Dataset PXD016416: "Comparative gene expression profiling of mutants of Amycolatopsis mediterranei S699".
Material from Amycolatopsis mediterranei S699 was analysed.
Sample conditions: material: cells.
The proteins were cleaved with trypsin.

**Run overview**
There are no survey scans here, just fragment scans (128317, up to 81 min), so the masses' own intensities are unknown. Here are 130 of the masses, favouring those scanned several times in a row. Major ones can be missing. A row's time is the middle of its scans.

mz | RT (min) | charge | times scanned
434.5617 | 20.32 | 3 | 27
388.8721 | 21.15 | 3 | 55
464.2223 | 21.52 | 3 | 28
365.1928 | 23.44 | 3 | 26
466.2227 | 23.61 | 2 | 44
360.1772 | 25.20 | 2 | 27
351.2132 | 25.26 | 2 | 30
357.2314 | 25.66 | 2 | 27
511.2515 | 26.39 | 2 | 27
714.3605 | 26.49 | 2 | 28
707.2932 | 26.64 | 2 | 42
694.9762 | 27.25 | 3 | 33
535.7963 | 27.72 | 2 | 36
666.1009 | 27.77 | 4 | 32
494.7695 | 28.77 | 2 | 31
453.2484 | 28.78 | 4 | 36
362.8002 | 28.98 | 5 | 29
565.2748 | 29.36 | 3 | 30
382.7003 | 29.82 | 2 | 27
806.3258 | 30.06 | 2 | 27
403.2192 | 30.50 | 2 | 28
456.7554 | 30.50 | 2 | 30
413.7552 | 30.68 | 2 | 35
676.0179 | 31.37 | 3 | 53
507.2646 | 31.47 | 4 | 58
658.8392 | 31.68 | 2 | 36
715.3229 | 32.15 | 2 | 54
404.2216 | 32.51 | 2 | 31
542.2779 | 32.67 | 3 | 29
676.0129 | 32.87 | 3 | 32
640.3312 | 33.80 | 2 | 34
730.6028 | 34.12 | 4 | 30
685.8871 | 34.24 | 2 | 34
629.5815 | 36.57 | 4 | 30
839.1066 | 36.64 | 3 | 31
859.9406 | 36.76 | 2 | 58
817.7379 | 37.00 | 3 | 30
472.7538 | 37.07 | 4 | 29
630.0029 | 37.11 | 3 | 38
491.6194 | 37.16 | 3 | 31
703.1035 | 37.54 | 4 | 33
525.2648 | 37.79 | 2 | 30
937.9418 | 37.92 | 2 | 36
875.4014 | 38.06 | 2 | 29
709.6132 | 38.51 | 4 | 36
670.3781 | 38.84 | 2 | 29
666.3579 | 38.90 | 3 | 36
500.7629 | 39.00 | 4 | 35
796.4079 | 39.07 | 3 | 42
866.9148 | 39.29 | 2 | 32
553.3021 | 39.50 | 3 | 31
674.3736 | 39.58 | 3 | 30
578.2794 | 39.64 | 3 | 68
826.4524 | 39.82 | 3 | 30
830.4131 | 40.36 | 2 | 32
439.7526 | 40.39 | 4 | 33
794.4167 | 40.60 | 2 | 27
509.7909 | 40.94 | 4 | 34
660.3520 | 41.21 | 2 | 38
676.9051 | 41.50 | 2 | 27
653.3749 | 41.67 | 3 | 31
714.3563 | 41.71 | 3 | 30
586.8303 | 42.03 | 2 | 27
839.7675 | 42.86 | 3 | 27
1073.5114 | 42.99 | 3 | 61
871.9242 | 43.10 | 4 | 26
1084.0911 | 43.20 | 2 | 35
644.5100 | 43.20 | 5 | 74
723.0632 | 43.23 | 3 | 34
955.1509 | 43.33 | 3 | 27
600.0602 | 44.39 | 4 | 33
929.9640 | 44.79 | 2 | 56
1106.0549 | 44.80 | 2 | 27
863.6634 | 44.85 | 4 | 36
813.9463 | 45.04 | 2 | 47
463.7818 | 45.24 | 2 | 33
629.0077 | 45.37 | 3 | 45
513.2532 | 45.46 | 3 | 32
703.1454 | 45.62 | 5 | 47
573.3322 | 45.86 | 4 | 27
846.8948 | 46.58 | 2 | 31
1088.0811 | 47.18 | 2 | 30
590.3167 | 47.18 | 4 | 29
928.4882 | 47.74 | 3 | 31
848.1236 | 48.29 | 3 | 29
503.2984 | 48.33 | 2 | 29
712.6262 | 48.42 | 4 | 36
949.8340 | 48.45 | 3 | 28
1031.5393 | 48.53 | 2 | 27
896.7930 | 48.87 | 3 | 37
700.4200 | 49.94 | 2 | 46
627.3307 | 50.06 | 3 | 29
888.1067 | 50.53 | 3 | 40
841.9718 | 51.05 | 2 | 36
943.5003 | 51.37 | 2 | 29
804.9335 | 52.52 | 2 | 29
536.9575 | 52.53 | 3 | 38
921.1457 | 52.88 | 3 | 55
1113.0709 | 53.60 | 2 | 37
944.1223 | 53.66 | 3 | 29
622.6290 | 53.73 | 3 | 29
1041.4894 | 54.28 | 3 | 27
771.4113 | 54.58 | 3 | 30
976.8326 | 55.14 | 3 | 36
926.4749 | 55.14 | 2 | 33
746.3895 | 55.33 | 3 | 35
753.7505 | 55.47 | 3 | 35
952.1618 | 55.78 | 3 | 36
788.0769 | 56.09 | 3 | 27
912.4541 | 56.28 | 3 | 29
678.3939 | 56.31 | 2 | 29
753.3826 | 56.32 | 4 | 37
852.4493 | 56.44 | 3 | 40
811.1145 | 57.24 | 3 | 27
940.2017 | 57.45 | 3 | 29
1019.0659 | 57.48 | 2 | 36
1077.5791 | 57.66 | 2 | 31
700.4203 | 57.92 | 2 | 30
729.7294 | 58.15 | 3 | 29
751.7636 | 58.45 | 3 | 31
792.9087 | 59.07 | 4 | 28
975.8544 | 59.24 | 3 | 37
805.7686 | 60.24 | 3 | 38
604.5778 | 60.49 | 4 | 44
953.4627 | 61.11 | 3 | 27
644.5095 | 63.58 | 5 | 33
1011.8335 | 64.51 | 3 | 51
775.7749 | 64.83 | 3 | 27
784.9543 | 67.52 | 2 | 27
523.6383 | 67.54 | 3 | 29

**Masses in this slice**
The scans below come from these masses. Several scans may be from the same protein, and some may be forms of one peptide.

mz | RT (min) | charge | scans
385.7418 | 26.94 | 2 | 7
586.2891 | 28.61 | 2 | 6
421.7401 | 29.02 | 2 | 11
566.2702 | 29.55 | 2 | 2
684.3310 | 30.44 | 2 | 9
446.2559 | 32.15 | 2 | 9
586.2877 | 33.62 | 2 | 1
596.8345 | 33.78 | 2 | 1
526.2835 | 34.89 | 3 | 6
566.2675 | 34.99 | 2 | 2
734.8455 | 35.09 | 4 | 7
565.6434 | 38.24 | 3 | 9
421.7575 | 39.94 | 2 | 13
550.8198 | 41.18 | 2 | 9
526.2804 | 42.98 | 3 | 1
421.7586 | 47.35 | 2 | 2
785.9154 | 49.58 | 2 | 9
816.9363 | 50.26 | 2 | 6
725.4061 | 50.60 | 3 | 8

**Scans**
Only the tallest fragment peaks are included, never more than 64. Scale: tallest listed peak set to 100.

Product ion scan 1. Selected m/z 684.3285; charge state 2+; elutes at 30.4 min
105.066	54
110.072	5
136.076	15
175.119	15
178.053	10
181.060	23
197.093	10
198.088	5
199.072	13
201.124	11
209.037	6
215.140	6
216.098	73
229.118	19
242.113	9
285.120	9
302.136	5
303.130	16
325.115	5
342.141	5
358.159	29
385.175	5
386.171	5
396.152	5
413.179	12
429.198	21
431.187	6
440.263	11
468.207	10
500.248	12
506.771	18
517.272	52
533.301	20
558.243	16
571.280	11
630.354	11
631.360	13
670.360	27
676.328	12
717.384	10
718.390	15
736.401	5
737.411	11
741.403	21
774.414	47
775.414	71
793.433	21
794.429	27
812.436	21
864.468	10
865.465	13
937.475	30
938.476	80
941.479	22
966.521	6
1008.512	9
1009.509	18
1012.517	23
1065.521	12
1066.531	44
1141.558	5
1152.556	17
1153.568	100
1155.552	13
Ranking:
  SQSGAYGSLPTSGR - 99%
Protein: Carbamoyl phosphate synthase large chain (carB, A0A9R0NVB2)
Fragment matches:
imm(Y): 136.076
y1: 175.119
b2-H2O: 198.088
b2-NH3: 199.072
b2: 216.098
b3-H2O: 285.120
b3: 303.130
b4-H2O: 342.141
b5-H2O: 413.179
b5: 431.187
y5-NH3: 500.248
y5: 517.272
y6: 630.354
y7: 717.384
y8: 774.414
y9: 937.475
y10: 1008.512
y11: 1065.521
y12: 1152.556

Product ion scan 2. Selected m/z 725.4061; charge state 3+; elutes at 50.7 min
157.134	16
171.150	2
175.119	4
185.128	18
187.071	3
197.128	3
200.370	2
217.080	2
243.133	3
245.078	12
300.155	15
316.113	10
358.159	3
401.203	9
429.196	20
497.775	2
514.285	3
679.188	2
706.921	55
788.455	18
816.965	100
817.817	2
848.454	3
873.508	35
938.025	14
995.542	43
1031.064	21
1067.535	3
Ranking:
  IADEIGYPVLVRPSYVLGGR - 90%
Protein: Carbamoyl phosphate synthase large chain (carB, A0A9R0NVB2)
Fragment matches:
a2: 157.134
y1: 175.119
b2: 185.128
int(AD): 187.071
int(PV): 197.128
int(DE-CO): 217.080
int(EI): 243.133
int(DE): 245.078
b3: 300.155
int(ADE): 316.113
int(DEI): 358.159
a4: 401.203
b4: 429.196
y13 2+: 706.921
y14 2+: 788.455
y15 2+: 816.965
y8: 848.454
y16 2+: 873.508
y17 2+: 938.025
y18 2+: 995.542
y19 2+: 1031.064

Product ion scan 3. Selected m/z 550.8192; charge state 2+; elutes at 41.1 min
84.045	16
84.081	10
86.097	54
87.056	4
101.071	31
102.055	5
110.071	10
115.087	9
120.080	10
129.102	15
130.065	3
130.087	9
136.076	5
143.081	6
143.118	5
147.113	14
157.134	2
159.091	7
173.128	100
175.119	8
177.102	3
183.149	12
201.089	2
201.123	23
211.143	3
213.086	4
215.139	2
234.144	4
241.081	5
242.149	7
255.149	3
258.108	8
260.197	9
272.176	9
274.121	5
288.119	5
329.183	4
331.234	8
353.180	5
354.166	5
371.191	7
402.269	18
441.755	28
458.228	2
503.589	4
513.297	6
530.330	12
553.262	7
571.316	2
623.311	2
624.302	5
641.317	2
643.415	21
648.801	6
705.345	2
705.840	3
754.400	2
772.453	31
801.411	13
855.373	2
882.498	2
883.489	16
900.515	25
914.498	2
Ranking:
  SLQELQAALK - 99%
Protein: Carbamoyl phosphate synthase large chain (carB, A0A9R0NVB2)
Fragment matches:
imm(E-H2O): 84.045
imm(K-NH3): 84.081
imm(L/I): 86.097
imm(Q): 101.071
imm(E): 102.055
int(AA-CO): 115.087
y1-H2O: 129.102
y1-NH3: 130.087
int(AA): 143.081
y1: 147.113
a2: 173.128
b2: 201.123
int(LQ): 242.149
int(QE): 258.108
y2: 260.197
b3: 329.183
y3: 331.234
int(LQE-H2O): 353.180
int(LQE): 371.191
y4: 402.269
y8-H2O 2+: 441.755
b4: 458.228
y5: 530.330
b5: 571.316
y6: 643.415
y7: 772.453
y8-H2O: 882.498
y8-NH3: 883.489
y8: 900.515

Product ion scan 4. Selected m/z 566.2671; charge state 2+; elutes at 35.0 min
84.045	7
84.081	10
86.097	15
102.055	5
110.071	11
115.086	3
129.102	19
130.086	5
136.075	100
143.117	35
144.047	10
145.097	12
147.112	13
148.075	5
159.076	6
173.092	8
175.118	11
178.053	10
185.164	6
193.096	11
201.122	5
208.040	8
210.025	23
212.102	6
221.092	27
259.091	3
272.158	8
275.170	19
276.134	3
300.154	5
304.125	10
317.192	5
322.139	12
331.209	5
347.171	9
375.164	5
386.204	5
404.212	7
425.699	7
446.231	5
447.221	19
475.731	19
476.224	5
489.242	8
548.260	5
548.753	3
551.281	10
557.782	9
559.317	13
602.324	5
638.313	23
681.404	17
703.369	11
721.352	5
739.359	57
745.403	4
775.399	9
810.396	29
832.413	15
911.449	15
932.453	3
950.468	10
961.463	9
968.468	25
Ranking:
  YGTATSFEGAK - 99%
Protein: Carbamoyl phosphate synthase large chain (carB, A0A9R0NVB2)
Fragment matches:
imm(E-H2O): 84.045
imm(K-NH3): 84.081
imm(E): 102.055
y1-H2O: 129.102
y1-NH3: 130.086
imm(Y): 136.075
int(TA-CO): 145.097
y1: 147.112
int(GT): 159.076
int(TA): 173.092
a2: 193.096
y2-NH3: 201.122
b2: 221.092
y3: 275.170
b3-H2O: 304.125
b3: 322.139
b4-H2O: 375.164
y4-H2O: 386.204
y4: 404.212
y9-H2O 2+: 447.221
y10-H2O 2+: 475.731
y10-NH3 2+: 476.224
y5: 551.281
y6: 638.313
y7-H2O: 721.352
y7: 739.359
y8: 810.396
y9: 911.449
y10: 968.468

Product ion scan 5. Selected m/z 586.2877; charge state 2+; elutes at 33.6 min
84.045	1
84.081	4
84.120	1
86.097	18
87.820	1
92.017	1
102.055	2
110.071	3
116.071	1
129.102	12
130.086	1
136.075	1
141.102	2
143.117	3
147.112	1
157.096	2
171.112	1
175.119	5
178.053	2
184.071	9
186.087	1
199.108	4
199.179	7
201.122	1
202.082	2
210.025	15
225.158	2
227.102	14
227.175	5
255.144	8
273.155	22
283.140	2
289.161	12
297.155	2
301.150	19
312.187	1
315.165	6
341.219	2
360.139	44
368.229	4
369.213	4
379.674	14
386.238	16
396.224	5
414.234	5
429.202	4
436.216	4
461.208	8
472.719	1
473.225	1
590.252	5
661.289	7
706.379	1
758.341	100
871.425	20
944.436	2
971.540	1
Ranking:
  GSGVLPAEGDGGR - 99%
Protein: Carbamoyl phosphate synthase large chain (carB, A0A9R0NVB2)
Fragment matches:
imm(E-H2O): 84.045
imm(L/I): 86.097
imm(E): 102.055
int(GV-CO): 129.102
int(GV): 157.096
y1: 175.119
b3-H2O: 184.071
b3: 202.082
a4: 273.155
b4-H2O: 283.140
y3: 289.161
b4: 301.150
y8 2+: 379.674
a5: 386.238
b5-H2O: 396.224
b5: 414.234
y9 2+: 436.216
y5: 461.208
y6: 590.252
y7: 661.289
y8: 758.341
y9: 871.425

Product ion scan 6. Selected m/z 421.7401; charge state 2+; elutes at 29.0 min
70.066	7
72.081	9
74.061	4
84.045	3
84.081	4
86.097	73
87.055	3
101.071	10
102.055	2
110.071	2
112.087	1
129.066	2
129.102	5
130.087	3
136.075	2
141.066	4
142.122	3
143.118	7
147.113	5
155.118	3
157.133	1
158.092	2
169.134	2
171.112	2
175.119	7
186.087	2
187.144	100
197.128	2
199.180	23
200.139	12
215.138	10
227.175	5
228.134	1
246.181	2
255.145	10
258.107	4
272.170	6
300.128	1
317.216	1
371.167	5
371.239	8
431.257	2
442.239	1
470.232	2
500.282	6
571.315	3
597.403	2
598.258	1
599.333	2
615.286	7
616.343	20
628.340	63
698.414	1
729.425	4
Ranking:
  TIGAEVPR - 99%
Protein: Carbamoyl phosphate synthase large chain (carB, A0A9R0NVB2)
Fragment matches:
imm(P): 70.066
imm(V): 72.081
a1: 74.061
imm(E-H2O): 84.045
imm(L/I): 86.097
int(GA-CO): 101.071
imm(E): 102.055
imm(R-NH3): 112.087
int(GA): 129.066
int(IG-CO): 143.118
y1-NH3: 158.092
int(IG): 171.112
y1: 175.119
a2: 187.144
b2-H2O: 197.128
b2: 215.138
y2-NH3: 255.145
int(GAE): 258.107
y2: 272.170
y3: 371.239
y4: 500.282
y6: 628.340
Further peaks fit a co-eluting peptide: LLGQNAVK (2+), giving y1 147.113, b2 227.175, y2 246.181, y3 317.216, y4 431.257, y6 616.343, y7 729.425

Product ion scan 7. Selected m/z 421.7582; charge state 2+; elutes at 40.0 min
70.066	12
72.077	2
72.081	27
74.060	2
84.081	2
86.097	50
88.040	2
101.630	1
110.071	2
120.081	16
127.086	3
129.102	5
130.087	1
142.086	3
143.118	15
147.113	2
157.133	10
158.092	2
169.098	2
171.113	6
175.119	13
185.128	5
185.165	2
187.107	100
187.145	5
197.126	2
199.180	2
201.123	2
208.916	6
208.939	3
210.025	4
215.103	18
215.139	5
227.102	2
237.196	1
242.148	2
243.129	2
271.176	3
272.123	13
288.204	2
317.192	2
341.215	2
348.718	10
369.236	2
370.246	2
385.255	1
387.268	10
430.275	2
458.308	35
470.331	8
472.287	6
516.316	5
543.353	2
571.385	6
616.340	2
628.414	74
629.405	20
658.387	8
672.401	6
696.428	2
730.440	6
Ranking:
  DVGIAVLR - 99%
Protein: Carbamoyl phosphate synthase large chain (carB, A0A9R0NVB2)
Fragment matches:
imm(V): 72.081
imm(L/I): 86.097
a1: 88.040
int(GI-CO): 143.118
int(IA-CO): 157.133
y1-NH3: 158.092
int(GI): 171.113
y1: 175.119
int(IA): 185.128
a2: 187.107
b2: 215.103
int(GIA): 242.148
y2-NH3: 271.176
b3: 272.123
y2: 288.204
int(VGIA): 341.215
y3-NH3: 370.246
y3: 387.268
y4: 458.308
y5: 571.385
y6: 628.414

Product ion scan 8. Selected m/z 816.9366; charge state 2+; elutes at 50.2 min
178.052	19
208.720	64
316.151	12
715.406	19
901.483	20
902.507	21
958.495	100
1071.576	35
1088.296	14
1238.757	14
Ranking:
  YGVELIGADIDAIQR - 90%
Protein: Carbamoyl phosphate synthase large chain (carB, A0A9R0NVB2)
Fragment matches:
y6: 715.406
y8: 901.483
y9: 958.495
y10: 1071.576

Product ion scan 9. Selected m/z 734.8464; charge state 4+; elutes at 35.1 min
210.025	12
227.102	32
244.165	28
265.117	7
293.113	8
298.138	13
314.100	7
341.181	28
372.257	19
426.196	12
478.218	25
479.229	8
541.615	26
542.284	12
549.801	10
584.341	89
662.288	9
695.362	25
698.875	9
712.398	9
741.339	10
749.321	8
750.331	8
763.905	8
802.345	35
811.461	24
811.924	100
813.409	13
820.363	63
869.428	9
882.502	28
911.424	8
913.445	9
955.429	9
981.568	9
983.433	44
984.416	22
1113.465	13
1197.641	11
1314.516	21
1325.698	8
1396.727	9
Ranking:
  TPYHYSAYESDPEAQSEVAVQPDKPK - 99%
Protein: Carbamoyl phosphate synthase large chain (carB, A0A9R0NVB2)
Fragment matches:
int(PE): 227.102
y2: 244.165
int(YE-CO): 265.117
int(YE): 293.113
int(PEA): 298.138
int(PDK): 341.181
y3: 372.257
int(PEAQ): 426.196
y15 3+: 541.615
y5: 584.341
b5: 662.288
y6-NH3: 695.362
y13 2+: 698.875
y6: 712.398
b6: 749.321
b7-H2O: 802.345
y7: 811.461
y15 2+: 811.924
b7: 820.363
y16 2+: 869.428
y8: 882.502
a8: 955.429
y9: 981.568
b8: 983.433
y11: 1197.641
b11: 1314.516
y12: 1325.698
y13: 1396.727

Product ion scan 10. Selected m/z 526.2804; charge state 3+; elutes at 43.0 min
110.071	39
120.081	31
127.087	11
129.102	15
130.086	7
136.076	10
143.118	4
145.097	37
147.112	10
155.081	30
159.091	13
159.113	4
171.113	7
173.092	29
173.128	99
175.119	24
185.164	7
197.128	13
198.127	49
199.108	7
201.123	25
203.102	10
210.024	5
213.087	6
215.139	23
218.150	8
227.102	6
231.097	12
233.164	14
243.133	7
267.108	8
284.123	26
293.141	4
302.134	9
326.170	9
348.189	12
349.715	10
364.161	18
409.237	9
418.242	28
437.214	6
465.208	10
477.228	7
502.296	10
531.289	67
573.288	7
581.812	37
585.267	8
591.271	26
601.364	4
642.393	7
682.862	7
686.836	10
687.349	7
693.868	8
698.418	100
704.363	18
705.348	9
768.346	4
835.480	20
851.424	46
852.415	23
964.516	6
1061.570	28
Ranking:
  ATEITPEHPVLVDR - 99%
Protein: Carbamoyl phosphate synthase large chain (carB, A0A9R0NVB2)
Fragment matches:
imm(H): 110.071
a2: 145.097
b2-H2O: 155.081
int(TP-CO): 171.113
b2: 173.092
y1: 175.119
int(PV): 197.128
int(TP): 199.108
int(TE-CO): 203.102
int(TE-H2O): 213.087
int(IT): 215.139
int(PE): 227.102
int(TE): 231.097
int(EI): 243.133
int(EH): 267.108
b3-H2O: 284.123
b3: 302.134
y6 2+: 349.715
int(PEH): 364.161
y7-H2O 2+: 409.237
y7 2+: 418.242
int(TPEH): 465.208
y4: 502.296
y9 2+: 531.289
y10 2+: 581.812
y5: 601.364
y12-H2O 2+: 693.868
y6: 698.418
y7: 835.480
y8: 964.516
y9: 1061.570
Further peaks fit a co-eluting peptide: SIFLNENSK (2+), giving y1 147.112, b2 201.123, b3 348.189, y4 477.228, y5 591.271, b6 704.363, y7 851.424

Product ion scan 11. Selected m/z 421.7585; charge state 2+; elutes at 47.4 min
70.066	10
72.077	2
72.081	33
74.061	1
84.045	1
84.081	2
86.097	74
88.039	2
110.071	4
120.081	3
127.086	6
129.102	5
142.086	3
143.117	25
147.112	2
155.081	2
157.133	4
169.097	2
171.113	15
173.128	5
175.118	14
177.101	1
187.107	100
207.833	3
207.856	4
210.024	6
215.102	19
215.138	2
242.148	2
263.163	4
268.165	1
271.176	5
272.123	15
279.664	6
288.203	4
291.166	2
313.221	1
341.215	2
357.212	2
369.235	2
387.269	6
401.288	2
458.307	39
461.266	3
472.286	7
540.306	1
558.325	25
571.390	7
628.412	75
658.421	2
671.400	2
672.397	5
Same precursor as scan 7, but 7 min later. The peaks in common include that scan's b2, b3, y1, y2, y3, y4, y5 and y6.
Ranking:
  DVGIAVLR - 99%
Protein: Carbamoyl phosphate synthase large chain (carB, A0A9R0NVB2)
Fragment matches:
imm(V): 72.081
imm(L/I): 86.097
a1: 88.039
int(GI-CO): 143.117
int(GI): 171.113
y1: 175.118
a2: 187.107
b2: 215.102
int(GIA): 242.148
y2-NH3: 271.176
b3: 272.123
y2: 288.203
int(VGIA): 341.215
y3: 387.269
y4: 458.307
y5: 571.390
y6: 628.412

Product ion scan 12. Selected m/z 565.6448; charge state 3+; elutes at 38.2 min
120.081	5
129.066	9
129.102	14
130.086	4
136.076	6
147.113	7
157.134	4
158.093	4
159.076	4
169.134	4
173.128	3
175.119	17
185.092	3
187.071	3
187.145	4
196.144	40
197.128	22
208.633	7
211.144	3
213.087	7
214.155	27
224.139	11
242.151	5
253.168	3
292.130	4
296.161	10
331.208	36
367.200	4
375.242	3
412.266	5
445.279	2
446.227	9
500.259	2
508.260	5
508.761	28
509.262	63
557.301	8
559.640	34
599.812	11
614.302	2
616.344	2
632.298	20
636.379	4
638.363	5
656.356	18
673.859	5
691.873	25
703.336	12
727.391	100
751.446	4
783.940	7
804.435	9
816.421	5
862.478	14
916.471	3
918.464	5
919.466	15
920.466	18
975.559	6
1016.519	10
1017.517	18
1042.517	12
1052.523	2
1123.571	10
Ranking:
  QIAALRPELAGEDGVR - 99%
Protein: Carbamoyl phosphate synthase large chain (carB, A0A9R0NVB2)
Fragment matches:
int(AG): 129.066
y1-NH3: 158.093
int(GE-CO): 159.076
y1: 175.119
int(GE): 187.071
a2: 214.155
b2-H2O: 224.139
b2: 242.151
b3-NH3: 296.161
y3: 331.208
b4-NH3: 367.200
int(AALR): 412.266
precursor-H2O 3+: 559.640
y11 2+: 599.812
b12-H2O 2+: 616.344
y6: 632.298
b6-NH3: 636.379
y12 2+: 656.356
b13-H2O 2+: 673.859
y13 2+: 691.873
y7: 703.336
y14 2+: 727.391
y15 2+: 783.940
y8: 816.421
b8-NH3: 862.478
b9-NH3: 975.559
y10: 1042.517

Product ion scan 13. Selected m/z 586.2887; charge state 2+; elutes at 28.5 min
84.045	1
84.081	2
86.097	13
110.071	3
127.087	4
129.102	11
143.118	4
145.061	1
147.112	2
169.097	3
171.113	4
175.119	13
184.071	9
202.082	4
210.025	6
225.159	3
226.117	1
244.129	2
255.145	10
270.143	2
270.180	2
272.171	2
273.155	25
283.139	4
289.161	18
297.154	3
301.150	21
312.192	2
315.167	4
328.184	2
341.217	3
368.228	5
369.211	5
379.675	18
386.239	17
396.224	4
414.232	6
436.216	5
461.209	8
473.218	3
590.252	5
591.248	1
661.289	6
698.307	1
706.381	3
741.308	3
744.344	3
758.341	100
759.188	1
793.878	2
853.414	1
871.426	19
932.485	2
The same precursor as scan 5, but 5 min earlier. Shared peaks include that scan's y3, y5, y6, y7, y8, y8 2+, y9 and y9 2+.
Ranking:
  GSGVLPAEGDGGR - 99%
Protein: Carbamoyl phosphate synthase large chain (carB, A0A9R0NVB2)
Fragment matches:
imm(E-H2O): 84.045
imm(L/I): 86.097
b2: 145.061
int(PA): 169.097
y1: 175.119
b3-H2O: 184.071
b3: 202.082
int(SGV-H2O): 226.117
int(SGV): 244.129
int(GVL): 270.180
a4: 273.155
b4-H2O: 283.139
y3: 289.161
b4: 301.150
y8 2+: 379.675
a5: 386.239
b5-H2O: 396.224
b5: 414.232
y9 2+: 436.216
y5: 461.209
y6: 590.252
y7: 661.289
y8-NH3: 741.308
y8: 758.341
y9-H2O: 853.414
y9: 871.426

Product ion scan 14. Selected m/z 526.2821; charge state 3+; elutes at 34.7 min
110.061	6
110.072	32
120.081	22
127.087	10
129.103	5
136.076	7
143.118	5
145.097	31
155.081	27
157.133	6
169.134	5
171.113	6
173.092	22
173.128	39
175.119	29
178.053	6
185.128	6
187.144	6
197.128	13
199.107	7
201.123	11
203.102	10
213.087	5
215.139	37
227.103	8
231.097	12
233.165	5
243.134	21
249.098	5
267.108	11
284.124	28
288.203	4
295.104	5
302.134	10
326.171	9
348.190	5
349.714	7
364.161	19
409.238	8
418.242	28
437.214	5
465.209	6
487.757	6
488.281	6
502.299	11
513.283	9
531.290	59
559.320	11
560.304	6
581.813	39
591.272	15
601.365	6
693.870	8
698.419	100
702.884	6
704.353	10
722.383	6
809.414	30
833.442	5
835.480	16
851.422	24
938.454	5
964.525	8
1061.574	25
The same precursor as scan 10, but 8 min earlier. Recurring here: scan 10's y6, y6 2+, y7, y7 2+, y8, y9, y9 2+ and y10 2+.
Ranking:
  ATEITPEHPVLVDR - 99%
Protein: Carbamoyl phosphate synthase large chain (carB, A0A9R0NVB2)
Fragment matches:
imm(H): 110.072
a2: 145.097
b2-H2O: 155.081
int(PV-CO): 169.134
int(TP-CO): 171.113
b2: 173.092
y1: 175.119
int(IT-CO): 187.144
int(PV): 197.128
int(TP): 199.107
int(TE-CO): 203.102
int(TE-H2O): 213.087
int(IT): 215.139
int(PE): 227.103
int(TE): 231.097
int(EI): 243.134
int(EH-H2O): 249.098
int(EH): 267.108
b3-H2O: 284.124
b3: 302.134
y6 2+: 349.714
int(PEH): 364.161
y7-H2O 2+: 409.238
y7 2+: 418.242
int(TPEH): 465.209
y4: 502.299
y9 2+: 531.290
y10 2+: 581.813
y5: 601.365
y12-H2O 2+: 693.870
y6: 698.419
y12 2+: 702.884
y7: 835.480
y8: 964.525
y9: 1061.574
Further peaks fit a co-eluting peptide: SIFLNENSK (2+), giving b2 201.123, b3 348.190, y5 591.272, y6 704.353, y7 851.422

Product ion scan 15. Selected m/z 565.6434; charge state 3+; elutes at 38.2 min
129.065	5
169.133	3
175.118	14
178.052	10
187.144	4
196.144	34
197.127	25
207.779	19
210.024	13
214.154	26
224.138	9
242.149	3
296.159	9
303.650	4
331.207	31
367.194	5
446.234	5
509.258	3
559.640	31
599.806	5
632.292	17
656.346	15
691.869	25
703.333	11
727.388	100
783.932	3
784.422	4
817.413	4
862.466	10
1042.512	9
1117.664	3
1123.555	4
Same precursor as scan 12 and at about the same time. Shared peaks include that scan's y6, y7, y10, y11 2+, y12 2+, y13 2+, y14 2+ and y15 2+.
Ranking:
  QIAALRPELAGEDGVR - 99%
Protein: Carbamoyl phosphate synthase large chain (carB, A0A9R0NVB2)
Fragment matches:
int(AG): 129.065
y1: 175.118
a2: 214.154
b2-H2O: 224.138
b2: 242.149
b3-NH3: 296.159
y3: 331.207
b4-NH3: 367.194
y4: 446.234
precursor-H2O 3+: 559.640
y11 2+: 599.806
y6: 632.292
y12 2+: 656.346
y13 2+: 691.869
y7: 703.333
y14 2+: 727.388
y15 2+: 783.932
b8-NH3: 862.466
y10: 1042.512

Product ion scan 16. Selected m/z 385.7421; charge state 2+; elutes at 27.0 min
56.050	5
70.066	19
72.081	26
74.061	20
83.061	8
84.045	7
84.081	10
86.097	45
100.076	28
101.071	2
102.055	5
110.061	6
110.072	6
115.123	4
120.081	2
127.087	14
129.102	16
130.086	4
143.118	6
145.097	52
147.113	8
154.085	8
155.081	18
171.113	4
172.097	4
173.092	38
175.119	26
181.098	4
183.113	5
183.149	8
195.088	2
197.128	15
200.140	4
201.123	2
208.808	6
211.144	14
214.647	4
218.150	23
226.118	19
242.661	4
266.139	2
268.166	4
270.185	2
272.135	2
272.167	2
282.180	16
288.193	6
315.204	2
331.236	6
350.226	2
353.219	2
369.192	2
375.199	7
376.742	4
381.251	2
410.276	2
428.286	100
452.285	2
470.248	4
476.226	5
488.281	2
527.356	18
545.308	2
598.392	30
Ranking:
  ATAVPLAK - 99%
Protein: Carbamoyl phosphate synthase large chain (carB, A0A9R0NVB2)
Fragment matches:
imm(P): 70.066
imm(V): 72.081
imm(T): 74.061
imm(K-NH3): 84.081
imm(L/I): 86.097
y1-H2O: 129.102
y1-NH3: 130.086
int(AV-CO): 143.118
a2: 145.097
y1: 147.113
b2-H2O: 155.081
int(AV): 171.113
b2: 173.092
int(PL-CO): 183.149
int(VP): 197.128
y2-H2O: 200.140
y2-NH3: 201.123
int(PL): 211.144
y4 2+: 214.647
y2: 218.150
b3-H2O: 226.118
int(AVP): 268.166
int(PLA): 282.180
y3: 331.236
y7 2+: 350.226
int(AVPL): 381.251
y4-H2O: 410.276
y4: 428.286
y5: 527.356
y6: 598.392

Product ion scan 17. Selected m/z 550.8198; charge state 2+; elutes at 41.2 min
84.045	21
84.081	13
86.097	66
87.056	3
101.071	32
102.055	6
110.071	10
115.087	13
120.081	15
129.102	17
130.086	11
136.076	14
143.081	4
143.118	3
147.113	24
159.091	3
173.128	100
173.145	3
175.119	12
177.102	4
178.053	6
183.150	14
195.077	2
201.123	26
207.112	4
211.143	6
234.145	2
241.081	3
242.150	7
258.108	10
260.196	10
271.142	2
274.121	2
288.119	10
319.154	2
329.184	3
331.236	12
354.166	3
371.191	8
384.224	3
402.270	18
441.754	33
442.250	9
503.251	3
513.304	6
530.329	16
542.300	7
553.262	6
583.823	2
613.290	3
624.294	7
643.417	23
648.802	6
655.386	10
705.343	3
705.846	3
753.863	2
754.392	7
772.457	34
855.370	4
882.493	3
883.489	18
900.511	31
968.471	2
Same precursor as scan 3 and at about the same time. Shared peaks include that scan's y1, y2, y3, y4, y5, y6, y7 and y8.
Ranking:
  SLQELQAALK - 99%
Protein: Carbamoyl phosphate synthase large chain (carB, A0A9R0NVB2)
Fragment matches:
imm(E-H2O): 84.045
imm(K-NH3): 84.081
imm(L/I): 86.097
imm(Q): 101.071
imm(E): 102.055
int(AA-CO): 115.087
y1-H2O: 129.102
y1-NH3: 130.086
int(AA): 143.081
y1: 147.113
a2: 173.128
b2: 201.123
int(LQ): 242.150
int(QE): 258.108
y2: 260.196
int(QAA): 271.142
b3: 329.184
y3: 331.236
int(LQE): 371.191
int(LQAA): 384.224
y4: 402.270
y8-H2O 2+: 441.754
y8-NH3 2+: 442.250
y5-NH3: 513.304
y5: 530.329
precursor-NH3 2+: 542.300
y6: 643.417
y7: 772.457
y8-NH3: 883.489
y8: 900.511

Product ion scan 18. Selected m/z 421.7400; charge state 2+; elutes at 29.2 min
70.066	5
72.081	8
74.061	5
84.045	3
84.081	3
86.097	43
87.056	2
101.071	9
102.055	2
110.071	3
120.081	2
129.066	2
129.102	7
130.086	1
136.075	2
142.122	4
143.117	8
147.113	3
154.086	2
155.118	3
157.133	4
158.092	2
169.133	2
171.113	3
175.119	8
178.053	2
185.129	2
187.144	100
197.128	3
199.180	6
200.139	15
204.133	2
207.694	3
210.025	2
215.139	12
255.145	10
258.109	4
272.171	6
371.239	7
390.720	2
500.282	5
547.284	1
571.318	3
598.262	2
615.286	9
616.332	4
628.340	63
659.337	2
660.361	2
The same precursor as scan 6 and at about the same time. The peaks in common include scan 6's b2, y1, y2, y3, y4 and y6.
Ranking:
  TIGAEVPR - 99%
Protein: Carbamoyl phosphate synthase large chain (carB, A0A9R0NVB2)
Fragment matches:
imm(P): 70.066
imm(V): 72.081
a1: 74.061
imm(E-H2O): 84.045
imm(L/I): 86.097
int(GA-CO): 101.071
imm(E): 102.055
int(GA): 129.066
int(IG-CO): 143.117
y1-NH3: 158.092
int(IG): 171.113
y1: 175.119
a2: 187.144
b2-H2O: 197.128
b2: 215.139
y2-NH3: 255.145
int(GAE): 258.109
y2: 272.171
y3: 371.239
y4: 500.282
y6: 628.340

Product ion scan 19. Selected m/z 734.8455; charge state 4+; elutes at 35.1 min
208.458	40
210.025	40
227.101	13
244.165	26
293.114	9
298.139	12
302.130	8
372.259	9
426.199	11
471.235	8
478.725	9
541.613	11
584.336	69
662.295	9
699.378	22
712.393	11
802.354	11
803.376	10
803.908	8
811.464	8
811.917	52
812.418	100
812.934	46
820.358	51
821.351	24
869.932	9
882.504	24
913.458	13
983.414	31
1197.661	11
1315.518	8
The same precursor as scan 9 and at about the same time. Recurring here: scan 9's y3, y5, y6, y7, y8, y11, y15 2+ and y15 3+.
Ranking:
  TPYHYSAYESDPEAQSEVAVQPDKPK - 90%
Protein: Carbamoyl phosphate synthase large chain (carB, A0A9R0NVB2)
Fragment matches:
int(PE): 227.101
y2: 244.165
int(YE): 293.114
int(PEA): 298.139
y3: 372.259
int(PEAQ): 426.199
y15 3+: 541.613
y5: 584.336
b5: 662.295
y6: 712.393
b7-H2O: 802.354
y7: 811.464
y15 2+: 811.917
y15 2+ M+1: 812.418
b7: 820.358
y8: 882.504
b8: 983.414
y11: 1197.661

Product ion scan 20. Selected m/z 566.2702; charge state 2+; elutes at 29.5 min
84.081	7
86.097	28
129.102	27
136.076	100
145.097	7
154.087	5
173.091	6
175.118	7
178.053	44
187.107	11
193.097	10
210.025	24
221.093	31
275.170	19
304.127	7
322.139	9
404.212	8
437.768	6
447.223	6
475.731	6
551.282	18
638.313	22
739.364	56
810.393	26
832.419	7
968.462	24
The same precursor as scan 4, but 5 min earlier. The peaks in common include that scan's b3, y3, y4, y5, y6, y7, y8 and y10.
Ranking:
  YGTATSFEGAK - 99%
Protein: Carbamoyl phosphate synthase large chain (carB, A0A9R0NVB2)
Fragment matches:
imm(K-NH3): 84.081
y1-H2O: 129.102
imm(Y): 136.076
int(TA-CO): 145.097
int(TA): 173.091
a2: 193.097
b2: 221.093
y3: 275.170
b3-H2O: 304.127
b3: 322.139
y4: 404.212
y9-H2O 2+: 447.223
y10-H2O 2+: 475.731
y5: 551.282
y6: 638.313
y7: 739.364
y8: 810.393
y10: 968.462

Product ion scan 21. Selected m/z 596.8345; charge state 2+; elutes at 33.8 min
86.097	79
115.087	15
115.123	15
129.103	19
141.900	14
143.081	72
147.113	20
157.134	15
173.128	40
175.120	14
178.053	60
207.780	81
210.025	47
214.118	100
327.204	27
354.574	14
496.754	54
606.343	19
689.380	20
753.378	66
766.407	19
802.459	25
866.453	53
Ranking:
  AAALIM[Oxidation]TGSTIK - 99%
Protein: Carbamoyl phosphate synthase large chain (carB, A0A9R0NVB2)
Fragment matches:
imm(L/I): 86.097
a2: 115.087
y1-H2O: 129.103
b2: 143.081
y1: 147.113
b3: 214.118
b4: 327.204
y6: 606.343
y7-CH4SO: 689.380
y7: 753.378
y8: 866.453

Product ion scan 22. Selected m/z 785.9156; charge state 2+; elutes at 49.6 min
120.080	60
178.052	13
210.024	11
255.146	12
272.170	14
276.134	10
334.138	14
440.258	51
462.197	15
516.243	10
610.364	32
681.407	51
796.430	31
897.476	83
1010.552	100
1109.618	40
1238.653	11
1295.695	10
Ranking:
  GAFGEVLTDAGLPAPR - 99%
Protein: Carbamoyl phosphate synthase large chain (carB, A0A9R0NVB2)
Fragment matches:
imm(F): 120.080
y2-NH3: 255.146
y2: 272.170
b3: 276.134
int(FGE): 334.138
y4: 440.258
b5: 462.197
y6: 610.364
y7: 681.407
y8: 796.430
y9: 897.476
y10: 1010.552
y11: 1109.618
y12: 1238.653
y13: 1295.695

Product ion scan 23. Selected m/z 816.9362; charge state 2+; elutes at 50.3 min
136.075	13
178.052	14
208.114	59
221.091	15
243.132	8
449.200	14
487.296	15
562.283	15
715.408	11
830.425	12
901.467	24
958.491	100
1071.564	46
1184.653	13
Same precursor as scan 8 and at about the same time. Recurring here: that scan's y6, y8, y9 and y10.
Ranking:
  YGVELIGADIDAIQR - 99%
Protein: Carbamoyl phosphate synthase large chain (carB, A0A9R0NVB2)
Fragment matches:
imm(Y): 136.075
b2: 221.091
int(EL): 243.132
b4: 449.200
y4: 487.296
b5: 562.283
y6: 715.408
y7: 830.425
y8: 901.467
y9: 958.491
y10: 1071.564
y11: 1184.653

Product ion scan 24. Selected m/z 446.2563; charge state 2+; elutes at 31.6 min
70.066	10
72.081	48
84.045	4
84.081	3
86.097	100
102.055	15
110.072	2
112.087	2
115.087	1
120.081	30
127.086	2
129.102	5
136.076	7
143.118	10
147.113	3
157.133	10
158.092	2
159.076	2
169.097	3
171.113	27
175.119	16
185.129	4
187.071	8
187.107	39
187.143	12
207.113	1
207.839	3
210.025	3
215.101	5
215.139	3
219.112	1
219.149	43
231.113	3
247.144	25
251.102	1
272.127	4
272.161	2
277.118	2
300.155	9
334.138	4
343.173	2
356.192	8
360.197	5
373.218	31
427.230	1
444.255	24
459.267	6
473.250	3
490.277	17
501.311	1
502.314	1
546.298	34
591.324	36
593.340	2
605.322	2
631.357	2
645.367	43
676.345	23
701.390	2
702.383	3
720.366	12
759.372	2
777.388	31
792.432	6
Ranking:
  VFVSVANR - 99%
Protein: Carbamoyl phosphate synthase large chain (carB, A0A9R0NVB2)
Fragment matches:
imm(V): 72.081
imm(R-NH3): 112.087
imm(F): 120.081
y1-NH3: 158.092
y1: 175.119
a2: 219.149
b2: 247.144
y3-NH3: 343.173
y3: 360.197
y4: 459.267
y5: 546.298
y6: 645.367
y7: 792.432

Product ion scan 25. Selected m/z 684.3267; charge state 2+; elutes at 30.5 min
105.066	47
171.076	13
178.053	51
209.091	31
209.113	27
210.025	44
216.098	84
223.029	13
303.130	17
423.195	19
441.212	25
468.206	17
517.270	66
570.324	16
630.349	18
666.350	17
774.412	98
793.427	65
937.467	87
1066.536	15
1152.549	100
Same precursor as scan 1 and at about the same time. Recurring here: that scan's b2, b3, y5, y6, y8, y9 and y12.
Ranking:
  SQSGAYGSLPTSGR - 90%
Protein: Carbamoyl phosphate synthase large chain (carB, A0A9R0NVB2)
Fragment matches:
b2: 216.098
b3: 303.130
y5: 517.270
y6: 630.349
y8: 774.412
y9: 937.467
y12: 1152.549

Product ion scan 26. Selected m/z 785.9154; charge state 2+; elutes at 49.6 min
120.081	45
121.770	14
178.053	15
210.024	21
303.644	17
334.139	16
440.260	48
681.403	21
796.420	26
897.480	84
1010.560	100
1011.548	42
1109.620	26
Same precursor as scan 22 and at about the same time. The peaks in common include that scan's y4, y7, y8, y9, y10 and y11.
Ranking:
  GAFGEVLTDAGLPAPR - 90%
Protein: Carbamoyl phosphate synthase large chain (carB, A0A9R0NVB2)
Fragment matches:
imm(F): 120.081
int(FGE): 334.139
y4: 440.260
y7: 681.403
y8: 796.420
y9: 897.480
y10: 1010.560
y11: 1109.620

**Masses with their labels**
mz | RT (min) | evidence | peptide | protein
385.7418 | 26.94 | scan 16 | ATAVPLAK | carB
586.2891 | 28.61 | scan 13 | GSGVLPAEGDGGR | carB
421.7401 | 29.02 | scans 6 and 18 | TIGAEVPR | carB
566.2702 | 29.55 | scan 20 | YGTATSFEGAK | carB
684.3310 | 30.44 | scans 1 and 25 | SQSGAYGSLPTSGR | carB
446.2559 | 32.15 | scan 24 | VFVSVANR | carB
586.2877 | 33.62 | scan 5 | GSGVLPAEGDGGR | carB
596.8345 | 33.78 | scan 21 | AAALIM[Oxidation]TGSTIK | carB
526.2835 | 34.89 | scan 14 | ATEITPEHPVLVDR | carB
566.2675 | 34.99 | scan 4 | YGTATSFEGAK | carB
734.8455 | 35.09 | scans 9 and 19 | TPYHYSAYESDPEAQSEVAVQPDKPK | carB
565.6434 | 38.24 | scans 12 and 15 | QIAALRPELAGEDGVR | carB
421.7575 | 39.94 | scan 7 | DVGIAVLR | carB
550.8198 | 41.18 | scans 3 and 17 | SLQELQAALK | carB
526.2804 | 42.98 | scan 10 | ATEITPEHPVLVDR | carB
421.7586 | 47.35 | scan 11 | DVGIAVLR | carB
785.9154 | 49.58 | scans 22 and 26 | GAFGEVLTDAGLPAPR | carB
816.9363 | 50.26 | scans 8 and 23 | YGVELIGADIDAIQR | carB
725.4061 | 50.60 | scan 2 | IADEIGYPVLVRPSYVLGGR | carB

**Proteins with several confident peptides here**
- Scans 1, 2, 3, 4, 5, 6, 7, 8, 9, 10, 11, 12, 13, 14, 15, 16, 17, 18, 19, 20, 21, 22, 23, 24, 25 and 26: 15 peptides of Carbamoyl phosphate synthase large chain (carB, A0A9R0NVB2). These scans cover residues 111-125, 138-145, 266-273, 497-512, 538-563, 682-708, 710-729, 747-760, 862-881, 885-897, 952-973 and 1092-1101 of its 1104 residues.